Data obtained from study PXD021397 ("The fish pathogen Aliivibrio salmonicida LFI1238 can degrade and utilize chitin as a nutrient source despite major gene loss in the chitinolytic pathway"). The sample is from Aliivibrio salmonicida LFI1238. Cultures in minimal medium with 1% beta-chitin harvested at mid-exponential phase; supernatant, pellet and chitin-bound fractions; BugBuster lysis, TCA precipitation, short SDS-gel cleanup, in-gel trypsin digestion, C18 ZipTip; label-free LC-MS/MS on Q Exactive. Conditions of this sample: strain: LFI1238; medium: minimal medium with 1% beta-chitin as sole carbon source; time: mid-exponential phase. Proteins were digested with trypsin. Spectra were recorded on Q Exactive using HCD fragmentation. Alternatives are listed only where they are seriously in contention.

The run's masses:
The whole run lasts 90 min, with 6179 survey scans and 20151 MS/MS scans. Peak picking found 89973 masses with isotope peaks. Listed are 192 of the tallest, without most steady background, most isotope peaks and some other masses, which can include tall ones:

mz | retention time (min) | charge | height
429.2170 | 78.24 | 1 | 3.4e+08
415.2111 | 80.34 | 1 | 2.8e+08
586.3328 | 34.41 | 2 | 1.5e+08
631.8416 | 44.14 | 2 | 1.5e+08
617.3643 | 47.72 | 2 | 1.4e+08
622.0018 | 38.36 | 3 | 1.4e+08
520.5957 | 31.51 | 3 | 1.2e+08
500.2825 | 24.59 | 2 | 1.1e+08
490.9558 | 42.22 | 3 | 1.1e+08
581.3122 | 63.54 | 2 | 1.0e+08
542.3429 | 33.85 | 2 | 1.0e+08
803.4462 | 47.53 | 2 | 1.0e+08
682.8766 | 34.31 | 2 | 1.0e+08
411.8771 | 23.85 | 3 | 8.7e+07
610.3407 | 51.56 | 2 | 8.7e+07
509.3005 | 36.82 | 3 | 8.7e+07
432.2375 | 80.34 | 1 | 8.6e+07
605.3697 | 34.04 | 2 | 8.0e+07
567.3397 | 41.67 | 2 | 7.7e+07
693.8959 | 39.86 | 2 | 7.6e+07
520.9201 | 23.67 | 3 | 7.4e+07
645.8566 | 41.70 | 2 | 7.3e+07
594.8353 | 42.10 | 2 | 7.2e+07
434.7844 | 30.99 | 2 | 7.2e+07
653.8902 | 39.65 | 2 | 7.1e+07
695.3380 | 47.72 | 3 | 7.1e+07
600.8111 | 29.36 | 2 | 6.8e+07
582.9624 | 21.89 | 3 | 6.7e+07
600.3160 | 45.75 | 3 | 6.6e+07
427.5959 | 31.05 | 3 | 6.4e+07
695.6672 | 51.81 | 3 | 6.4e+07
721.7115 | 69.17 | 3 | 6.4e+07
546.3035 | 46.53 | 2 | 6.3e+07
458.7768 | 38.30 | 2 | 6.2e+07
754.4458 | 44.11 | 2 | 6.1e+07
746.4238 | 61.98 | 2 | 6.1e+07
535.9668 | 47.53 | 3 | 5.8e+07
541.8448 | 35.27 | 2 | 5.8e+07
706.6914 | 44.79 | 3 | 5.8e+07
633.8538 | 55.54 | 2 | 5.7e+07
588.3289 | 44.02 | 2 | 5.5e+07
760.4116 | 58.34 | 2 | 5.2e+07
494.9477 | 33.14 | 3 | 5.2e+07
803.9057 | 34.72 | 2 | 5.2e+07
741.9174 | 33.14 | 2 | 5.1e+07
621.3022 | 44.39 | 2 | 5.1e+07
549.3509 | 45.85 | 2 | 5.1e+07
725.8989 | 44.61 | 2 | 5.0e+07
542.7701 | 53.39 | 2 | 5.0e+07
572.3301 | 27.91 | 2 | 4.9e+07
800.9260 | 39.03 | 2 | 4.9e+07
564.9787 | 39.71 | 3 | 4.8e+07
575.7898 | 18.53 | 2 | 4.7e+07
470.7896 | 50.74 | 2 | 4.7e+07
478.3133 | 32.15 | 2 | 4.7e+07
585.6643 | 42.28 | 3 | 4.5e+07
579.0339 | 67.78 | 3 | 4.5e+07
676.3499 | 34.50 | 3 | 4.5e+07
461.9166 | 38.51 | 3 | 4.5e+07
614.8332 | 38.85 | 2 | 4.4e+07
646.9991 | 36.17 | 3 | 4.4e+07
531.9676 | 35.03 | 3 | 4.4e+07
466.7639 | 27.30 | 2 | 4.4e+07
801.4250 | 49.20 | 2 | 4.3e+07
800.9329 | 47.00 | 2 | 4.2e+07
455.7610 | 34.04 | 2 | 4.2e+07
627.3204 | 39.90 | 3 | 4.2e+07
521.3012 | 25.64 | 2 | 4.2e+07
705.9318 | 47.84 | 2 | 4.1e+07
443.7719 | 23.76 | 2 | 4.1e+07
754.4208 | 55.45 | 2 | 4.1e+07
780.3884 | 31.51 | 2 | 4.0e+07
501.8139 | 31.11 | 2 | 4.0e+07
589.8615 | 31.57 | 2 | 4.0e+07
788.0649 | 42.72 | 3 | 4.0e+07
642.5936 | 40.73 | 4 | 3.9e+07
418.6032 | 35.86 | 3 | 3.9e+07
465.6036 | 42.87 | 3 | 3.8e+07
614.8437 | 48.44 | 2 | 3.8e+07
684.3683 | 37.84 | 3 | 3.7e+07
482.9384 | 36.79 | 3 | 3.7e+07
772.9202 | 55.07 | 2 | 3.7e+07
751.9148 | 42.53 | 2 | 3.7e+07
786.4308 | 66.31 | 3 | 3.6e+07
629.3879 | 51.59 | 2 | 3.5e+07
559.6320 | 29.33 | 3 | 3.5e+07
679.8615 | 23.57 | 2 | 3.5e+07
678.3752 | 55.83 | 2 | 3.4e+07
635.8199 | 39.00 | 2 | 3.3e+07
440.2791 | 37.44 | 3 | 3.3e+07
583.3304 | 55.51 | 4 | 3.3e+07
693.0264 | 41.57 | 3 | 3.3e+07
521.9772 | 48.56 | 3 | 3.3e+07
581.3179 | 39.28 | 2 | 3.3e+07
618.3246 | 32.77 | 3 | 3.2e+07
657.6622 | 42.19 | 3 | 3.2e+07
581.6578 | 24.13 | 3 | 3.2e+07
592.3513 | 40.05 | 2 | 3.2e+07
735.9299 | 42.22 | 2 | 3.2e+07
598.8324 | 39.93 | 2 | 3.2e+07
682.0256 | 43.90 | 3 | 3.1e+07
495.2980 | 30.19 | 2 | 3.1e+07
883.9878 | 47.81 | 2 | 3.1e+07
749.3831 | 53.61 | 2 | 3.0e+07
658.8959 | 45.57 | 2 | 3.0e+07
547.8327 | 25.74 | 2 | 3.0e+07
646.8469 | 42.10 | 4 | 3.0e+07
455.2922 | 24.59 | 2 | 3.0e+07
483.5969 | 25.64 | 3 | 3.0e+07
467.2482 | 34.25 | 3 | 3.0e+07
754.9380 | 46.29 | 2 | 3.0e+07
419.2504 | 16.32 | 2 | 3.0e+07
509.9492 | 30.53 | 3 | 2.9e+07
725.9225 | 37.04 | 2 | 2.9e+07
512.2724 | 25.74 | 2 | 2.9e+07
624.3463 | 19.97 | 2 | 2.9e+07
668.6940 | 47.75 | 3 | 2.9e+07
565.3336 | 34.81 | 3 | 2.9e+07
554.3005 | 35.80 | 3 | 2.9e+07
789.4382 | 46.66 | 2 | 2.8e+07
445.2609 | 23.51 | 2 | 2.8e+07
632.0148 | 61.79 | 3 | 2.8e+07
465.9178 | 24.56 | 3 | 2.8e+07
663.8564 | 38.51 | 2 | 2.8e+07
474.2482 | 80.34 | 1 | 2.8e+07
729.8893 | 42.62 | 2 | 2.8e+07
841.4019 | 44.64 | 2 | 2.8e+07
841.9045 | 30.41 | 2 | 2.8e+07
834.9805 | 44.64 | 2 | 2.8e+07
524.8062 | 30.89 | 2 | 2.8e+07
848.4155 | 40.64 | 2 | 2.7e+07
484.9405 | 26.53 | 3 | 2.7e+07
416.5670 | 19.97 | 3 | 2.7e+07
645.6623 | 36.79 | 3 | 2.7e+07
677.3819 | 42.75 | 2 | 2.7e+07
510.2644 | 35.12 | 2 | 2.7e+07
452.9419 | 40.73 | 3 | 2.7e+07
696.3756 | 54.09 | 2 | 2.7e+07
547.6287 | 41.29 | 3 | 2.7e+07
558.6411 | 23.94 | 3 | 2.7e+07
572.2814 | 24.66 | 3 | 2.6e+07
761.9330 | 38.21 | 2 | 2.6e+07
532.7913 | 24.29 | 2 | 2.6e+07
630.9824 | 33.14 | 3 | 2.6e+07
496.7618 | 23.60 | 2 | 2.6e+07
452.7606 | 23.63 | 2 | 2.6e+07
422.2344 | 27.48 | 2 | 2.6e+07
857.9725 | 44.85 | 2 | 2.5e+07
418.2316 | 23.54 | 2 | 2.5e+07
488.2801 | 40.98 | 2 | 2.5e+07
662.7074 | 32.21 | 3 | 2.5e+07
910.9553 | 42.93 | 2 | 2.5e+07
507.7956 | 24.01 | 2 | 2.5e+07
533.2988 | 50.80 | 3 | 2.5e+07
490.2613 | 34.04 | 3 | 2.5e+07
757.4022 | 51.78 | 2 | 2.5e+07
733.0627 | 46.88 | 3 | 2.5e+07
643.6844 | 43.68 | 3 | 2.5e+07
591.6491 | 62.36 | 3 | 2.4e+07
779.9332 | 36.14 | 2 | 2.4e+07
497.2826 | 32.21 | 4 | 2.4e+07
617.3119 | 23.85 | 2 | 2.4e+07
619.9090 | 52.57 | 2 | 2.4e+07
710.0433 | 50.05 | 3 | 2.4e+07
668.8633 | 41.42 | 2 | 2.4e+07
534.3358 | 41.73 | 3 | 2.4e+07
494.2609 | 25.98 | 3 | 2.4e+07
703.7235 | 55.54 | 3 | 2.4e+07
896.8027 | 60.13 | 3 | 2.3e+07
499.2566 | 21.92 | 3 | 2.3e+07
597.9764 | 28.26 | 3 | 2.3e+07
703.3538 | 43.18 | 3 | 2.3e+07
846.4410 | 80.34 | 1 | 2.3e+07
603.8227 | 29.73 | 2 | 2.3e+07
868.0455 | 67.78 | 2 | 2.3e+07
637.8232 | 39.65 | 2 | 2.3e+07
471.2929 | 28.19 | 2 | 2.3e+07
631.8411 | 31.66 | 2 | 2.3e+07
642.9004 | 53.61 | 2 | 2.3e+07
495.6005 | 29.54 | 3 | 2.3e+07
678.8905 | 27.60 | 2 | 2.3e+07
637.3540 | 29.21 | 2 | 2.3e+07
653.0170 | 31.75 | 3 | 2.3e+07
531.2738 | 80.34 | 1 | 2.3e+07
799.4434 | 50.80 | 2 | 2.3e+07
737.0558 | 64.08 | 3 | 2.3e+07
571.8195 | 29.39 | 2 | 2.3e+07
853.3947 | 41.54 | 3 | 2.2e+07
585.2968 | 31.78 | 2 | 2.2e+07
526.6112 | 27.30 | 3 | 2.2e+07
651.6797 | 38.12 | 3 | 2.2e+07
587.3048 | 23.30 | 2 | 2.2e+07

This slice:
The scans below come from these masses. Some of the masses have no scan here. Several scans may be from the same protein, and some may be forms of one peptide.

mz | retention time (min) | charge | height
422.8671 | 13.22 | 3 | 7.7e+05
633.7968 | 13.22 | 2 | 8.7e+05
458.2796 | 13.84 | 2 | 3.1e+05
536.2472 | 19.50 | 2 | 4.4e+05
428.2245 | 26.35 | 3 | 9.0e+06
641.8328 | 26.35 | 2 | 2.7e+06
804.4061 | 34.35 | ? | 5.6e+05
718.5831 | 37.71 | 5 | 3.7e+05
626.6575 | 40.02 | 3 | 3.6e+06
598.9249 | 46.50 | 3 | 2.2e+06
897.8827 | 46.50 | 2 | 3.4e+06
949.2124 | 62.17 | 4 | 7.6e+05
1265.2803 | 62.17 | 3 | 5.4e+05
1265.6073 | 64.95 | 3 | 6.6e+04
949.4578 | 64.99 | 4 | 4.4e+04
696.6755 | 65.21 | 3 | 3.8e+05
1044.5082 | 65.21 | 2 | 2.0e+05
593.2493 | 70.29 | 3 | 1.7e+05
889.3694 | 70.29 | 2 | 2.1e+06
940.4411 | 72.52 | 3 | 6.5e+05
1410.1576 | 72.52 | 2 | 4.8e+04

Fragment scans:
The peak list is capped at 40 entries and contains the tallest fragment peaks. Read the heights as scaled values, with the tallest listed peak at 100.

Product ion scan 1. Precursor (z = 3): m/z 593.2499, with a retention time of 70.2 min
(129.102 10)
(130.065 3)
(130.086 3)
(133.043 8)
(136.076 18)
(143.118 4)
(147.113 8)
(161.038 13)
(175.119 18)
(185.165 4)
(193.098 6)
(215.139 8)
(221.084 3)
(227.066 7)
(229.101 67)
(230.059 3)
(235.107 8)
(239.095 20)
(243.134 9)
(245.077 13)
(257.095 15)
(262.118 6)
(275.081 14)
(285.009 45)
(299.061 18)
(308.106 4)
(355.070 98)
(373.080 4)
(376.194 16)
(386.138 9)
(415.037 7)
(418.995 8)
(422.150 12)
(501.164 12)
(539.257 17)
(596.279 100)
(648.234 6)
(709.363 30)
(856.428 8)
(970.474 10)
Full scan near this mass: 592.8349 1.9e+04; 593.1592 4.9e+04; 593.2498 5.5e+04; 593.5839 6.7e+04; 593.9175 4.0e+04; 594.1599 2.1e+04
Annotation: C(cam) immonium (133.043) | Y immonium (136.076) | y1 (175.119) | int. IE-CO (215.139) | int. ED-H2O (227.066) | a2 (229.101) | int. IE (243.134) | int. ED (245.077) | b2 (257.095) | int. NF (262.118) | int. C(cam)N (275.081) | int. FC(cam) (308.106) | y3 (376.194) | b3 (386.138) | int. FC(cam)N (422.150) | b4 (501.164) | y4 (539.257) | y5 (596.279) | b5 (648.234) | y6 (709.363) | y7 (856.428) | y8 (970.474)
Peptide matches:
1) C(pyrocam)IEDFC(cam)NFLGYSNR: moderate

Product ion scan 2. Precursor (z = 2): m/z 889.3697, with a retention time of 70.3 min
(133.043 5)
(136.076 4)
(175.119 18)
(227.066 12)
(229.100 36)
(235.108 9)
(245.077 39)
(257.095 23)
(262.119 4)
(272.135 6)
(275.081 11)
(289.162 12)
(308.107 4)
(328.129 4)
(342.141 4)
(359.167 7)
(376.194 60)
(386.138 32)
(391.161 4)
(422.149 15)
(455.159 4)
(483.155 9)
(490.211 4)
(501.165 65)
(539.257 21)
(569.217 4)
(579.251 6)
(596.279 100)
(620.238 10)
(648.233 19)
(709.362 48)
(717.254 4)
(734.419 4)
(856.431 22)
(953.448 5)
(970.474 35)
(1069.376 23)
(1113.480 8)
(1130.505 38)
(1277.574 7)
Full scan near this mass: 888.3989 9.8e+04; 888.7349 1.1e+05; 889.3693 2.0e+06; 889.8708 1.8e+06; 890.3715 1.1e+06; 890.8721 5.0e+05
Annotation: C(cam) immonium (133.043) | Y immonium (136.076) | y1 (175.119) | int. ED-H2O (227.066) | a2 (229.100) | int. ED (245.077) | b2 (257.095) | int. NF (262.119) | y2-NH3 (272.135) | int. C(cam)N (275.081) | y2 (289.162) | int. FC(cam) (308.107) | y3-NH3 (359.167) | y3 (376.194) | b3 (386.138) | int. FC(cam)N (422.149) | b4-H2O (483.155) | b4 (501.165) | y4 (539.257) | int. FC(cam)NF (569.217) | y5-NH3 (579.251) | y5 (596.279) | a5 (620.238) | b5 (648.233) | y6 (709.362) | y7 (856.431) | y8-NH3 (953.448) | y8 (970.474) | b8 (1069.376) | y9-NH3 (1113.480) | y9 (1130.505) | y10 (1277.574)
Peptide matches:
1) C(pyrocam)IEDFC(cam)NFLGYSNR: moderate

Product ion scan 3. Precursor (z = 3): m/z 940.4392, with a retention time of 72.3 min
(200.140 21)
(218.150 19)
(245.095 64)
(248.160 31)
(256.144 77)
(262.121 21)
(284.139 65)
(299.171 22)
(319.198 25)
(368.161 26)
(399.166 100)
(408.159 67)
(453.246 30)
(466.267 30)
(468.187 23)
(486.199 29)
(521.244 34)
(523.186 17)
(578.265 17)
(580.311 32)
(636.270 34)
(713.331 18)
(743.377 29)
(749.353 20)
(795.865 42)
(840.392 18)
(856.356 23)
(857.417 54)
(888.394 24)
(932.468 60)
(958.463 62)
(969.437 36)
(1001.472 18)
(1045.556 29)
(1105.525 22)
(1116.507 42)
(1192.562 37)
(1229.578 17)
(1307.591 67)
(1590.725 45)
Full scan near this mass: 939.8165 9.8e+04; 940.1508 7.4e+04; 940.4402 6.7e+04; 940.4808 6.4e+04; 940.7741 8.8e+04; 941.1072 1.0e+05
Annotation: int. PM(ox) (245.095) | y2 (248.160) | int. PW-CO (256.144) | int. PW (284.139) | y3 (319.198) | int. GYF (368.161) | int. PWD (399.166) | int. PM(ox)Y (408.159) | y4 (466.267) | int. PWDS (486.199) | int. PM(ox)YL (521.244) | int. DPM(ox)Y (523.186) | int. PM(ox)YLG (578.265) | y5 (580.311) | b5 (636.270) | y6 (743.377) | b6 (749.353) | y13^2 (795.865) | y7-NH3 (840.392) | y7 (857.417) | y8 (958.463) | b8 (969.437) | y9 (1105.525) | b9 (1116.507) | y10 (1192.562) | y11 (1307.591) | y13 (1590.725)
Peptide matches:
1) IDPM(ox)YLGYFIPWDSFTNYNFATK: very strong

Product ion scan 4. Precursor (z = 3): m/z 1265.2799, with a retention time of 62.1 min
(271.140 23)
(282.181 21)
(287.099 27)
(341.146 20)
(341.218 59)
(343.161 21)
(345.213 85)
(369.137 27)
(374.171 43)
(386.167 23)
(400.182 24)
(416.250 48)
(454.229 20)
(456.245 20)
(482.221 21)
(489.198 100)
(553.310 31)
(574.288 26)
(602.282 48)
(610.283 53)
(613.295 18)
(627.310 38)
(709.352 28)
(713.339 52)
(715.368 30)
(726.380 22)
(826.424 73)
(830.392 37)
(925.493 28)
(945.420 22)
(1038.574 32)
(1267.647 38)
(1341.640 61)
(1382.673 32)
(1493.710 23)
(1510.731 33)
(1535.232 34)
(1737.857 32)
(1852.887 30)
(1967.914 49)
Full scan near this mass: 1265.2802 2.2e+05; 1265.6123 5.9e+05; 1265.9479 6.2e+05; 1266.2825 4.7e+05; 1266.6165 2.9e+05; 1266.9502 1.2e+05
Annotation: int. NGV (271.140) | int. DNG (287.099) | b3 (341.218) | int. IDN (343.161) | y3 (345.213) | int. PFE (374.171) | int. DNGV (386.167) | int. IDNG (400.182) | y4 (416.250) | b4 (456.245) | int. LC(cam)HA (482.221) | int. PFED (489.198) | y5 (553.310) | int. PFEDL (602.282) | b6-NH3 (610.283) | b6 (627.310) | b7-NH3 (709.352) | y6 (713.339) | int. PFEDLI (715.368) | b7 (726.380) | y7 (826.424) | y8 (925.493) | y9 (1038.574) | y11 (1267.647) | y23^2 (1341.640) | y12 (1382.673) | y13-NH3 (1493.710) | y13 (1510.731) | y15 (1737.857) | y16 (1852.887) | y17 (1967.914)
Peptide matches:
1) NIIDNGVASDIPFEDLIDDNIQDNDLVLC(cam)HAPTK: very strong

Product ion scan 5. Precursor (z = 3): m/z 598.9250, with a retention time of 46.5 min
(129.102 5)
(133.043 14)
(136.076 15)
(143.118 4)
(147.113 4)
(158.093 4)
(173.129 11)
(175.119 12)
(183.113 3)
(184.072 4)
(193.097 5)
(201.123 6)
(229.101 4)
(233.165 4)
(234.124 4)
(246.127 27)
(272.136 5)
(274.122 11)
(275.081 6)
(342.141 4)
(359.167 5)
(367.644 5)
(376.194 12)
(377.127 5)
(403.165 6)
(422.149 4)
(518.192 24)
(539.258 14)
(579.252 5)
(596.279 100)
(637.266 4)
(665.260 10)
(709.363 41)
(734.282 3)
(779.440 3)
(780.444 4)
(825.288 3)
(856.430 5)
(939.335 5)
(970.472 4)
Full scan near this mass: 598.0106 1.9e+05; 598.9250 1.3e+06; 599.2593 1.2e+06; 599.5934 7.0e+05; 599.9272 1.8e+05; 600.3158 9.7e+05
Annotation: a1 (133.043) | Y immonium (136.076) | y1-NH3 (158.093) | y1 (175.119) | a2 (246.127) | y2-NH3 (272.136) | b2 (274.122) | int. C(cam)N (275.081) | y3-NH3 (359.167) | y3 (376.194) | b3 (403.165) | int. FC(cam)N (422.149) | b4 (518.192) | y4 (539.258) | y5-NH3 (579.252) | y5 (596.279) | a5 (637.266) | b5 (665.260) | y6 (709.363) | b6 (825.288) | y7 (856.430) | b7 (939.335) | y8 (970.472)
Peptide matches:
1) C(cam)IEDFC(cam)NFLGYSNR: very strong

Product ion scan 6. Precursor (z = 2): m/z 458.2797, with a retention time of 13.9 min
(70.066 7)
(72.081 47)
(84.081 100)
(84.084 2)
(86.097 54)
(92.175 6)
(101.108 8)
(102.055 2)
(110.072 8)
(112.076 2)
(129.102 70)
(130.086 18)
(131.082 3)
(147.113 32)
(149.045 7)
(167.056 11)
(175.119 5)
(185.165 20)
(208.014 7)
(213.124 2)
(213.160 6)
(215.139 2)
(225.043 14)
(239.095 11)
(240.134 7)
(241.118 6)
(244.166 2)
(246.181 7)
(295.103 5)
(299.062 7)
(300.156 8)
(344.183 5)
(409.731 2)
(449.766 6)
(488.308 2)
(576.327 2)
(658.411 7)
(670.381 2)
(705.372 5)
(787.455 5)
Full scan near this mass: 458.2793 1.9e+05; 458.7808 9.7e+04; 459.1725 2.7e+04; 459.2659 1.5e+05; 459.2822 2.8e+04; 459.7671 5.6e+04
Annotation: V immonium (72.081) | K-NH3 immonium (84.081) | L/I immonium (86.097) | a1 (101.108) | E immonium (102.055) | y1-H2O (129.102) | y1-NH3 (130.086) | y1 (147.113) | b2-H2O (240.134) | b2-NH3 (241.118) | y2 (246.181) | int. EAV (300.156) | p-NH3^2 (449.766) | y4 (488.308) | y6 (658.411) | b6 (670.381) | y7 (787.455)
Peptide matches:
1) KEAVELVK: strong
2) KEVLEAVK: very weak

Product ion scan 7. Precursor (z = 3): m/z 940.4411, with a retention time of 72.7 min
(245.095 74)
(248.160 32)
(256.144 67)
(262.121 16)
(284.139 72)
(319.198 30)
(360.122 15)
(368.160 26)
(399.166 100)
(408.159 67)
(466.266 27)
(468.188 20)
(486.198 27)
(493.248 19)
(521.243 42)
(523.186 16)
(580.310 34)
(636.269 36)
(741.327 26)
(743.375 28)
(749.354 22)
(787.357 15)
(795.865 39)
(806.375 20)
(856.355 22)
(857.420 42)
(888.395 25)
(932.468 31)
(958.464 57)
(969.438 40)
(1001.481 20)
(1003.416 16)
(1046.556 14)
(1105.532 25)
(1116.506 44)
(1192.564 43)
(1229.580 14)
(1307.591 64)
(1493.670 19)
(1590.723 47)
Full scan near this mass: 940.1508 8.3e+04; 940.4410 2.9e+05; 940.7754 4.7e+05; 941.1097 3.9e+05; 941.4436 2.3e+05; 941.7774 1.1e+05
Same precursor as scan 3 and at about the same time. Shared peaks include that scan's y6, y7, y8, y9, y10, y11, y13 and y13^2.
Annotation: int. PM(ox) (245.095) | y2 (248.160) | int. PW-CO (256.144) | int. PW (284.139) | y3 (319.198) | int. DPM(ox) (360.122) | int. GYF (368.160) | int. PWD (399.166) | int. PM(ox)Y (408.159) | y4 (466.266) | int. PWDS (486.198) | int. PM(ox)YL (521.243) | int. DPM(ox)Y (523.186) | y5 (580.310) | b5 (636.269) | int. PM(ox)YLGY (741.327) | y6 (743.375) | b6 (749.354) | y13-NH3^2 (787.357) | y13^2 (795.865) | b7 (806.375) | y7 (857.420) | y8 (958.464) | b8 (969.438) | y9 (1105.532) | b9 (1116.506) | y10 (1192.564) | b10 (1229.580) | y11 (1307.591) | y12 (1493.670) | y13 (1590.723)
Peptide matches:
1) IDPM(ox)YLGYFIPWDSFTNYNFATK: very strong

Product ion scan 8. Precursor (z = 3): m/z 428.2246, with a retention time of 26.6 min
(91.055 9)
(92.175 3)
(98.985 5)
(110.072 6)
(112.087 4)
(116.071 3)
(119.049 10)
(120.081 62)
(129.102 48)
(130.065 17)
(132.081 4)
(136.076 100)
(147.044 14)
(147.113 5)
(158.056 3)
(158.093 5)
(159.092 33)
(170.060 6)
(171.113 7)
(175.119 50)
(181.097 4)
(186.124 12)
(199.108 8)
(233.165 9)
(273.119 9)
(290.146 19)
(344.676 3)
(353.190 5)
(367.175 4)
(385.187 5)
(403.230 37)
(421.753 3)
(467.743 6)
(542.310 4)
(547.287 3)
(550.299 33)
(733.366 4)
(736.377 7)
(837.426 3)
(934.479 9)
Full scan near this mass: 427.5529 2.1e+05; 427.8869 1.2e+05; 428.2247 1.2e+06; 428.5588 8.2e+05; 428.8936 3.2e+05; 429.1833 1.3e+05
Annotation: R-NH3 immonium (112.087) | F immonium (120.081) | Y immonium (136.076) | y1-NH3 (158.093) | W immonium (159.092) | int. PT-CO (171.113) | y1 (175.119) | int. PT-H2O (181.097) | int. GK (186.124) | int. PT (199.108) | y2-NH3 (273.119) | y2 (290.146) | int. PTW-H2O (367.175) | int. PTW (385.187) | y3 (403.230) | y7^2 (467.743) | b5 (547.287) | y4 (550.299) | b6 (733.366) | y5 (736.377) | y6 (837.426) | y7 (934.479)
Peptide matches:
1) YGKPTWFIDR: very strong

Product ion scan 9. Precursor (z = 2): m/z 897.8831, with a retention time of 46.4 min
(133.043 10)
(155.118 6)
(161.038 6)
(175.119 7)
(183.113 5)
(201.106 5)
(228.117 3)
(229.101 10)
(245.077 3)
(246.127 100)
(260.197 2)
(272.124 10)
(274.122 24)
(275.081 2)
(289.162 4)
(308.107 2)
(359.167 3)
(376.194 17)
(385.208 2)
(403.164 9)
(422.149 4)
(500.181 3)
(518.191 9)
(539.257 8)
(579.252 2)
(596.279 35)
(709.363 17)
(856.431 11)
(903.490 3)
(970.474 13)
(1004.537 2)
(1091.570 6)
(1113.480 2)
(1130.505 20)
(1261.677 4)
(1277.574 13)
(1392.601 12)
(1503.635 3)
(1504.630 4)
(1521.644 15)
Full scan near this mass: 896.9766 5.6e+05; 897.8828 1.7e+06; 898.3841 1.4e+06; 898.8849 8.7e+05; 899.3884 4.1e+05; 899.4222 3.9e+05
The same neutral mass as scan 5, at another charge and at about the same time. Shared peaks include that scan's b4, y1, y3, y4, y5, y6, y7 and y8.
Annotation: a1 (133.043) | y1 (175.119) | int. ED (245.077) | a2 (246.127) | b2 (274.122) | int. C(cam)N (275.081) | y2 (289.162) | int. FC(cam) (308.107) | y3-NH3 (359.167) | y3 (376.194) | b3 (403.164) | int. FC(cam)N (422.149) | b4-H2O (500.181) | b4 (518.191) | y4 (539.257) | y5-NH3 (579.252) | y5 (596.279) | y6 (709.363) | y7 (856.431) | y8 (970.474) | y9-NH3 (1113.480) | y9 (1130.505) | y10 (1277.574) | y11 (1392.601) | y12-H2O (1503.635) | y12-H2O iso1 (1504.630) | y12 (1521.644)
Peptide matches:
1) C(cam)IEDFC(cam)NFLGYSNR: very strong
Likely also present: GDVLFGLSTSGNSANILK, charge 2, m/z 896.98; its peaks: y2 (260.197) | b3 (272.124) | b4 (385.208) | y9 (903.490) | y10 (1004.537) | y11 (1091.570) | y13 (1261.677)

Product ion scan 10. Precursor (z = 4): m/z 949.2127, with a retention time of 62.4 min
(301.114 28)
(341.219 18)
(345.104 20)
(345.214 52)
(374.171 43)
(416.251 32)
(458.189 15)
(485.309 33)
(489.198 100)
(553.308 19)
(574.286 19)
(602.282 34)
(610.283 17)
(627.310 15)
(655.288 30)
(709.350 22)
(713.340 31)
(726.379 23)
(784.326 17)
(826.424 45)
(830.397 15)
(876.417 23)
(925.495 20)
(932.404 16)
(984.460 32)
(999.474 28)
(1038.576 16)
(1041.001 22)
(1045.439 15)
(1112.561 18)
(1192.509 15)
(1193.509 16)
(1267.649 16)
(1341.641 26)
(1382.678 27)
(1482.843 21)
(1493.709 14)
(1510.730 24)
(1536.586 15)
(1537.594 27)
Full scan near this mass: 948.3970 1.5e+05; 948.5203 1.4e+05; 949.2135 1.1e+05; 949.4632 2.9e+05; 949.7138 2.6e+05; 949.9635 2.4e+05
The same neutral mass as scan 4, at another charge and at about the same time. Shared peaks include that scan's y6, y7, y8, y9, y11, y12, y13 and y23^2.
Annotation: b3 (341.219) | int. DDN (345.104) | y3 (345.214) | int. PFE (374.171) | y4 (416.251) | int. IDDN (458.189) | int. PFED (489.198) | y5 (553.308) | int. PFEDL (602.282) | b6-NH3 (610.283) | b6 (627.310) | b7-NH3 (709.350) | y6 (713.340) | b7 (726.379) | y7 (826.424) | y8 (925.495) | y17^2 (984.460) | b10 (999.474) | y9 (1038.576) | y18^2 (1041.001) | b11 (1112.561) | y11 (1267.649) | y23^2 (1341.641) | y12 (1382.678) | y13-NH3 (1493.709) | y13 (1510.730)
Peptide matches:
1) NIIDNGVASDIPFEDLIDDNIQDNDLVLC(cam)HAPTK: very strong

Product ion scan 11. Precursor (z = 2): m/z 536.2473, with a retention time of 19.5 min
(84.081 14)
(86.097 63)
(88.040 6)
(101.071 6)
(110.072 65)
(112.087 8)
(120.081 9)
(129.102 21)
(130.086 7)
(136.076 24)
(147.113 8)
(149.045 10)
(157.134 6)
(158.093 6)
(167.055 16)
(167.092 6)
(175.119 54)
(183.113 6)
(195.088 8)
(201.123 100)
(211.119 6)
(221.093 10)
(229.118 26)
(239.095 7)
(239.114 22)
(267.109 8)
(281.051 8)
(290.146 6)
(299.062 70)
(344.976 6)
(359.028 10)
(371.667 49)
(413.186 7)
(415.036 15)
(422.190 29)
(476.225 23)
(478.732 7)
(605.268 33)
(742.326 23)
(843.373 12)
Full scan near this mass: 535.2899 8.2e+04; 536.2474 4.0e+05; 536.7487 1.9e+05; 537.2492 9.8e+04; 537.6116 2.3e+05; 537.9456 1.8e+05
Annotation: L/I immonium (86.097) | a1 (88.040) | H immonium (110.072) | R-NH3 immonium (112.087) | y1-NH3 (158.093) | y1 (175.119) | a2 (201.123) | int. TH-CO (211.119) | b2 (229.118) | int. TH (239.114) | int. HE (267.109) | y2 (290.146) | y5^2 (371.667) | y6-H2O^2 (413.186) | y6^2 (422.190) | y3 (476.225) | y7^2 (478.732) | y4 (605.268) | y5 (742.326) | y6 (843.373)
Peptide matches:
1) DLTHEWDR: very strong

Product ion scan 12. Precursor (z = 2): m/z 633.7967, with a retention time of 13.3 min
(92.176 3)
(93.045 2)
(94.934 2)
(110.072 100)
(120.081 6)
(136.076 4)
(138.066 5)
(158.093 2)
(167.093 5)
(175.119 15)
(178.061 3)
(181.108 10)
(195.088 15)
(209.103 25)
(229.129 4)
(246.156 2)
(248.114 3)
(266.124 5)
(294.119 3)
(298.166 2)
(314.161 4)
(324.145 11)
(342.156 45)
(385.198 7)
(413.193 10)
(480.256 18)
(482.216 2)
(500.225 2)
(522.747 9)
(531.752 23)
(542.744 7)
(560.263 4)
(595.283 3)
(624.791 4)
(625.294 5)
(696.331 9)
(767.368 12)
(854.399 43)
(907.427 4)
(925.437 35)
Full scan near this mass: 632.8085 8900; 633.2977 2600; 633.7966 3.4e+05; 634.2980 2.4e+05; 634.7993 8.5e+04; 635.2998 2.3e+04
Annotation: H immonium (110.072) | F immonium (120.081) | Y immonium (136.076) | y1-NH3 (158.093) | int. GH-CO (167.093) | y1 (175.119) | int. HA-CO (181.108) | int. GH (195.088) | int. HA (209.103) | y2-NH3 (229.129) | y2 (246.156) | int. GHA (266.124) | a3 (314.161) | b3-H2O (324.145) | b3 (342.156) | a4 (385.198) | b4 (413.193) | y4 (480.256) | b5-H2O (482.216) | b5 (500.225) | y10-H2O^2 (522.747) | y10^2 (531.752) | y11^2 (560.263) | y5 (595.283) | p-H2O^2 (624.791) | p-H2O^2 iso1 (625.294) | y6 (696.331) | y7 (767.368) | y8 (854.399) | y9-H2O (907.427) | y9 (925.437)
Peptide matches:
1) FGHASATDYAAR: very strong

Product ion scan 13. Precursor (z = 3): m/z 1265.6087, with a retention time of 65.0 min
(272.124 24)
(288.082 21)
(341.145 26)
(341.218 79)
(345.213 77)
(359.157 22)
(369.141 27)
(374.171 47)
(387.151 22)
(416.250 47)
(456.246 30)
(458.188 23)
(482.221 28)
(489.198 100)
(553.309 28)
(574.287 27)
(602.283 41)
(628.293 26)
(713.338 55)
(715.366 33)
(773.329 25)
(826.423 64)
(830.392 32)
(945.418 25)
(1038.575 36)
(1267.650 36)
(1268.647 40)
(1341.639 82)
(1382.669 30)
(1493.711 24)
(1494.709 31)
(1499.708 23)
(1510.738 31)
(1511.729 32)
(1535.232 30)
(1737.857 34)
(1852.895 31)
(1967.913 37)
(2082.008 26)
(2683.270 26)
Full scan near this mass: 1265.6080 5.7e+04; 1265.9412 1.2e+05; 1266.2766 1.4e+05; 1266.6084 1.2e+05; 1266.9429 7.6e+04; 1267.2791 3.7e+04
Compared with scan 10, this peptide measures about 0.98 Da heavier. The peaks in common include scan 10's y5, y6, y7, y9, y11, y12, y13 and y23^2. Shifted by that mass: scan 10's b6 to 628.293.
Annotation: int. N(deam)GV (272.124) | int. DN(deam)G (288.082) | b3 (341.218) | y3 (345.213) | int. PFE (374.171) | int. DN(deam)GV (387.151) | y4 (416.250) | b4 (456.246) | int. IDDN (458.188) | int. LC(cam)HA (482.221) | int. PFED (489.198) | y5 (553.309) | int. PFEDL (602.283) | b6 (628.293) | y6 (713.338) | int. PFEDLI (715.366) | y7 (826.423) | y9 (1038.575) | y11 (1267.650) | y11 iso1 (1268.647) | y23^2 (1341.639) | y12 (1382.669) | y13-NH3 (1493.711) | y13-NH3 iso1 (1494.709) | y13 (1510.738) | y13 iso1 (1511.729) | y15 (1737.857) | y16 (1852.895) | y17 (1967.913)
Peptide matches:
1) NIIDN(deam)GVASDIPFEDLIDDNIQDNDLVLC(cam)HAPTK: moderate

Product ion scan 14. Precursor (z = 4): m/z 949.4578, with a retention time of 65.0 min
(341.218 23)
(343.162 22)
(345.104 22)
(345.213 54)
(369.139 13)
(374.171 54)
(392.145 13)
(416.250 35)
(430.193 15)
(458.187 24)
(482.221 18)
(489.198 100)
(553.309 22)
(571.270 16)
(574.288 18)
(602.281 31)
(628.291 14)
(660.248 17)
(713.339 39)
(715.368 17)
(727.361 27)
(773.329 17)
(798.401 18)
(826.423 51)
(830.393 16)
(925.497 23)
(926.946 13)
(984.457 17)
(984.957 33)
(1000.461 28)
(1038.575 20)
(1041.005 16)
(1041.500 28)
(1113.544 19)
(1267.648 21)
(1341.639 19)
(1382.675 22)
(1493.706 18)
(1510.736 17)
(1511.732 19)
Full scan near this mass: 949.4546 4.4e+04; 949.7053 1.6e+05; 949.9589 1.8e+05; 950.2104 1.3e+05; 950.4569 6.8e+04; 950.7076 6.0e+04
Against scan 10, the neutral mass is about 0.98 Da heavier. Recurring here: scan 10's y8, y9, y11, y12, y13, y17^2, y18^2 and y23^2. Shifted by that mass: that scan's b6 to 628.291, b7 to 727.361, b10 to 1000.461, b11 to 1113.544.
Annotation: b3 (341.218) | int. DNI (343.162) | int. DDN (345.104) | y3 (345.213) | int. PFE (374.171) | int. FED (392.145) | y4 (416.250) | int. IDDN (458.187) | int. LC(cam)HA (482.221) | int. PFED (489.198) | y5 (553.309) | b5 (571.270) | int. PFEDL (602.281) | b6 (628.291) | y6 (713.339) | int. PFEDLI (715.368) | b7 (727.361) | b8 (798.401) | y7 (826.423) | y8 (925.497) | y16^2 (926.946) | y17^2 (984.457) | y17^2 iso1 (984.957) | b10 (1000.461) | y9 (1038.575) | y18^2 (1041.005) | y18^2 iso1 (1041.500) | b11 (1113.544) | y11 (1267.648) | y23^2 (1341.639) | y12 (1382.675) | y13-NH3 (1493.706) | y13 (1510.736) | y13 iso1 (1511.732)
Peptide matches:
1) NIIDN(deam)GVASDIPFEDLIDDNIQDNDLVLC(cam)HAPTK: strong
2) N(deam)IIDNGVASDIPFEDLIDDNIQDNDLVLC(cam)HAPTK: very weak

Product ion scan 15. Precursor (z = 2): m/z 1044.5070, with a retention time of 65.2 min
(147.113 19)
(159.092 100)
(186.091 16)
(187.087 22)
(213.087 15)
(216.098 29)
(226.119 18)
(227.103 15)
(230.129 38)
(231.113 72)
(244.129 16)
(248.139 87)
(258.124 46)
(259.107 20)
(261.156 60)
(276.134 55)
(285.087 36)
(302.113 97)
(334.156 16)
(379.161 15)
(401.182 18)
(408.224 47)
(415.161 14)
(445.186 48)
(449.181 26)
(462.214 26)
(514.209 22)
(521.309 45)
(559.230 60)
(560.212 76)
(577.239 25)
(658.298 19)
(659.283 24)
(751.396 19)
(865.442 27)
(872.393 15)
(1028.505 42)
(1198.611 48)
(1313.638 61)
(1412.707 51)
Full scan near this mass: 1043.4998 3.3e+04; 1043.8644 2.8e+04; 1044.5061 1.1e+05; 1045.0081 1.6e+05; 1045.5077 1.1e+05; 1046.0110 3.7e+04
Annotation: y1 (147.113) | W immonium (159.092) | int. NT (216.098) | y2-NH3 (244.129) | a2 (248.139) | b2-H2O (258.124) | b2-NH3 (259.107) | y2 (261.156) | b2 (276.134) | int. WD (302.113) | int. FW (334.156) | int. YNT (379.161) | int. WDV (401.182) | y3 (408.224) | b3-NH3 (445.186) | int. FWD (449.181) | b3 (462.214) | y4 (521.309) | b4-H2O (559.230) | b4-NH3 (560.212) | b4 (577.239) | b5-H2O (658.298) | b5-NH3 (659.283) | y6 (751.396) | y7 (865.442) | b7-H2O (872.393) | y8 (1028.505) | y10 (1198.611) | y11 (1313.638) | y12 (1412.707)
Peptide matches:
1) QFWDVVDGLYNTELFNK: very strong

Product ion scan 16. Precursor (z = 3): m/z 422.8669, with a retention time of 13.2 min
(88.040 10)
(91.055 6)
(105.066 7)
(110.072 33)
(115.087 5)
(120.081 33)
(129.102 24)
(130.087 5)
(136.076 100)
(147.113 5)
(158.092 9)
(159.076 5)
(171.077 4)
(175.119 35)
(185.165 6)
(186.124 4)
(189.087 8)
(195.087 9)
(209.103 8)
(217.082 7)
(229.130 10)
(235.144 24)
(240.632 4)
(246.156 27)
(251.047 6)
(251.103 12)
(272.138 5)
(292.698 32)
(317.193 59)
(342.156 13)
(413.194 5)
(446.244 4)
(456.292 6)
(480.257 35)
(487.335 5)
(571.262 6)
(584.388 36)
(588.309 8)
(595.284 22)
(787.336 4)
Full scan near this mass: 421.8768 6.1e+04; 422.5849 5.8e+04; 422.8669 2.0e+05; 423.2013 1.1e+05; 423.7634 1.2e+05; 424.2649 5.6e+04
The same neutral mass as scan 12, in a different charge state and at about the same time. Recurring here: that scan's b3, b4, y1, y2, y4 and y5.
Annotation: D immonium (88.040) | H immonium (110.072) | F immonium (120.081) | Y immonium (136.076) | y1-NH3 (158.092) | int. AS (159.076) | y1 (175.119) | int. TD-CO (189.087) | int. GH (195.087) | int. HA (209.103) | int. TD (217.082) | y2-NH3 (229.130) | y4^2 (240.632) | y2 (246.156) | y3 (317.193) | b3 (342.156) | b4 (413.194) | y4 (480.257) | b6 (571.262) | y5 (595.284) | b8 (787.336)
Peptide matches:
1) FGHASATDYAAR: very strong

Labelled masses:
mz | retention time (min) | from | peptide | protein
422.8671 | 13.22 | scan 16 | FGHASATDYAAR | Putative outer membrane protein (B6EPC2)
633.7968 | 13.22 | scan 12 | FGHASATDYAAR | Putative outer membrane protein (B6EPC2)
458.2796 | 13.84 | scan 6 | KEAVELVK | Putative outer membrane protein (B6EPC2)
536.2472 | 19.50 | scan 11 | DLTHEWDR | Putative outer membrane protein (B6EPC2)
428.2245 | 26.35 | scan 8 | YGKPTWFIDR | Putative outer membrane protein (B6EPC2)
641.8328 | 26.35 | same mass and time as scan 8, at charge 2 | YGKPTWFIDR | Putative outer membrane protein (B6EPC2)
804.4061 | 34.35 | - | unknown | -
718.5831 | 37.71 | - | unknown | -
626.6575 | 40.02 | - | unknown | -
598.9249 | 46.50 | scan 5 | C(cam)IEDFC(cam)NFLGYSNR | Putative outer membrane protein (B6EPC2)
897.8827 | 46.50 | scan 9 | C(cam)IEDFC(cam)NFLGYSNR | Putative outer membrane protein (B6EPC2)
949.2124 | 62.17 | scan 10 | NIIDNGVASDIPFEDLIDDNIQDNDLVLC(cam)HAPTK | Putative outer membrane protein (B6EPC2)
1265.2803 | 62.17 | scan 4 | NIIDNGVASDIPFEDLIDDNIQDNDLVLC(cam)HAPTK | Putative outer membrane protein (B6EPC2)
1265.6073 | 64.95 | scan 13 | NIIDN(deam)GVASDIPFEDLIDDNIQDNDLVLC(cam)HAPTK (uncertain) | Putative outer membrane protein (B6EPC2), if the peptide is right
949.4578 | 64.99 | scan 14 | NIIDN(deam)GVASDIPFEDLIDDNIQDNDLVLC(cam)HAPTK (site uncertain) | Putative outer membrane protein (B6EPC2)
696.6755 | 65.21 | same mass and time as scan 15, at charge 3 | QFWDVVDGLYNTELFNK | Putative outer membrane protein (B6EPC2)
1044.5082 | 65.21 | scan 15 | QFWDVVDGLYNTELFNK | Putative outer membrane protein (B6EPC2)
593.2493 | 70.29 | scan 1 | C(pyrocam)IEDFC(cam)NFLGYSNR (uncertain) | Putative outer membrane protein (B6EPC2), if the peptide is right
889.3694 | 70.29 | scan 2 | C(pyrocam)IEDFC(cam)NFLGYSNR (uncertain) | Putative outer membrane protein (B6EPC2), if the peptide is right
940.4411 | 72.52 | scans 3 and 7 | IDPM(ox)YLGYFIPWDSFTNYNFATK | Putative outer membrane protein (B6EPC2)
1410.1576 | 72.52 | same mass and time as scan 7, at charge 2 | IDPM(ox)YLGYFIPWDSFTNYNFATK | Putative outer membrane protein (B6EPC2)

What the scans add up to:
- Scans 3, 4, 5, 6, 7, 8, 9, 10, 11, 12, 14, 15 and 16: 8 peptides of Putative outer membrane protein (VSAL_I0165, B6EPC2). These scans cover residues 139-148, 189-222, 228-250, 255-262, 288-299, 309-316 and 326-356 of its 367 residues. Scans 1, 2 and 13 may belong here too.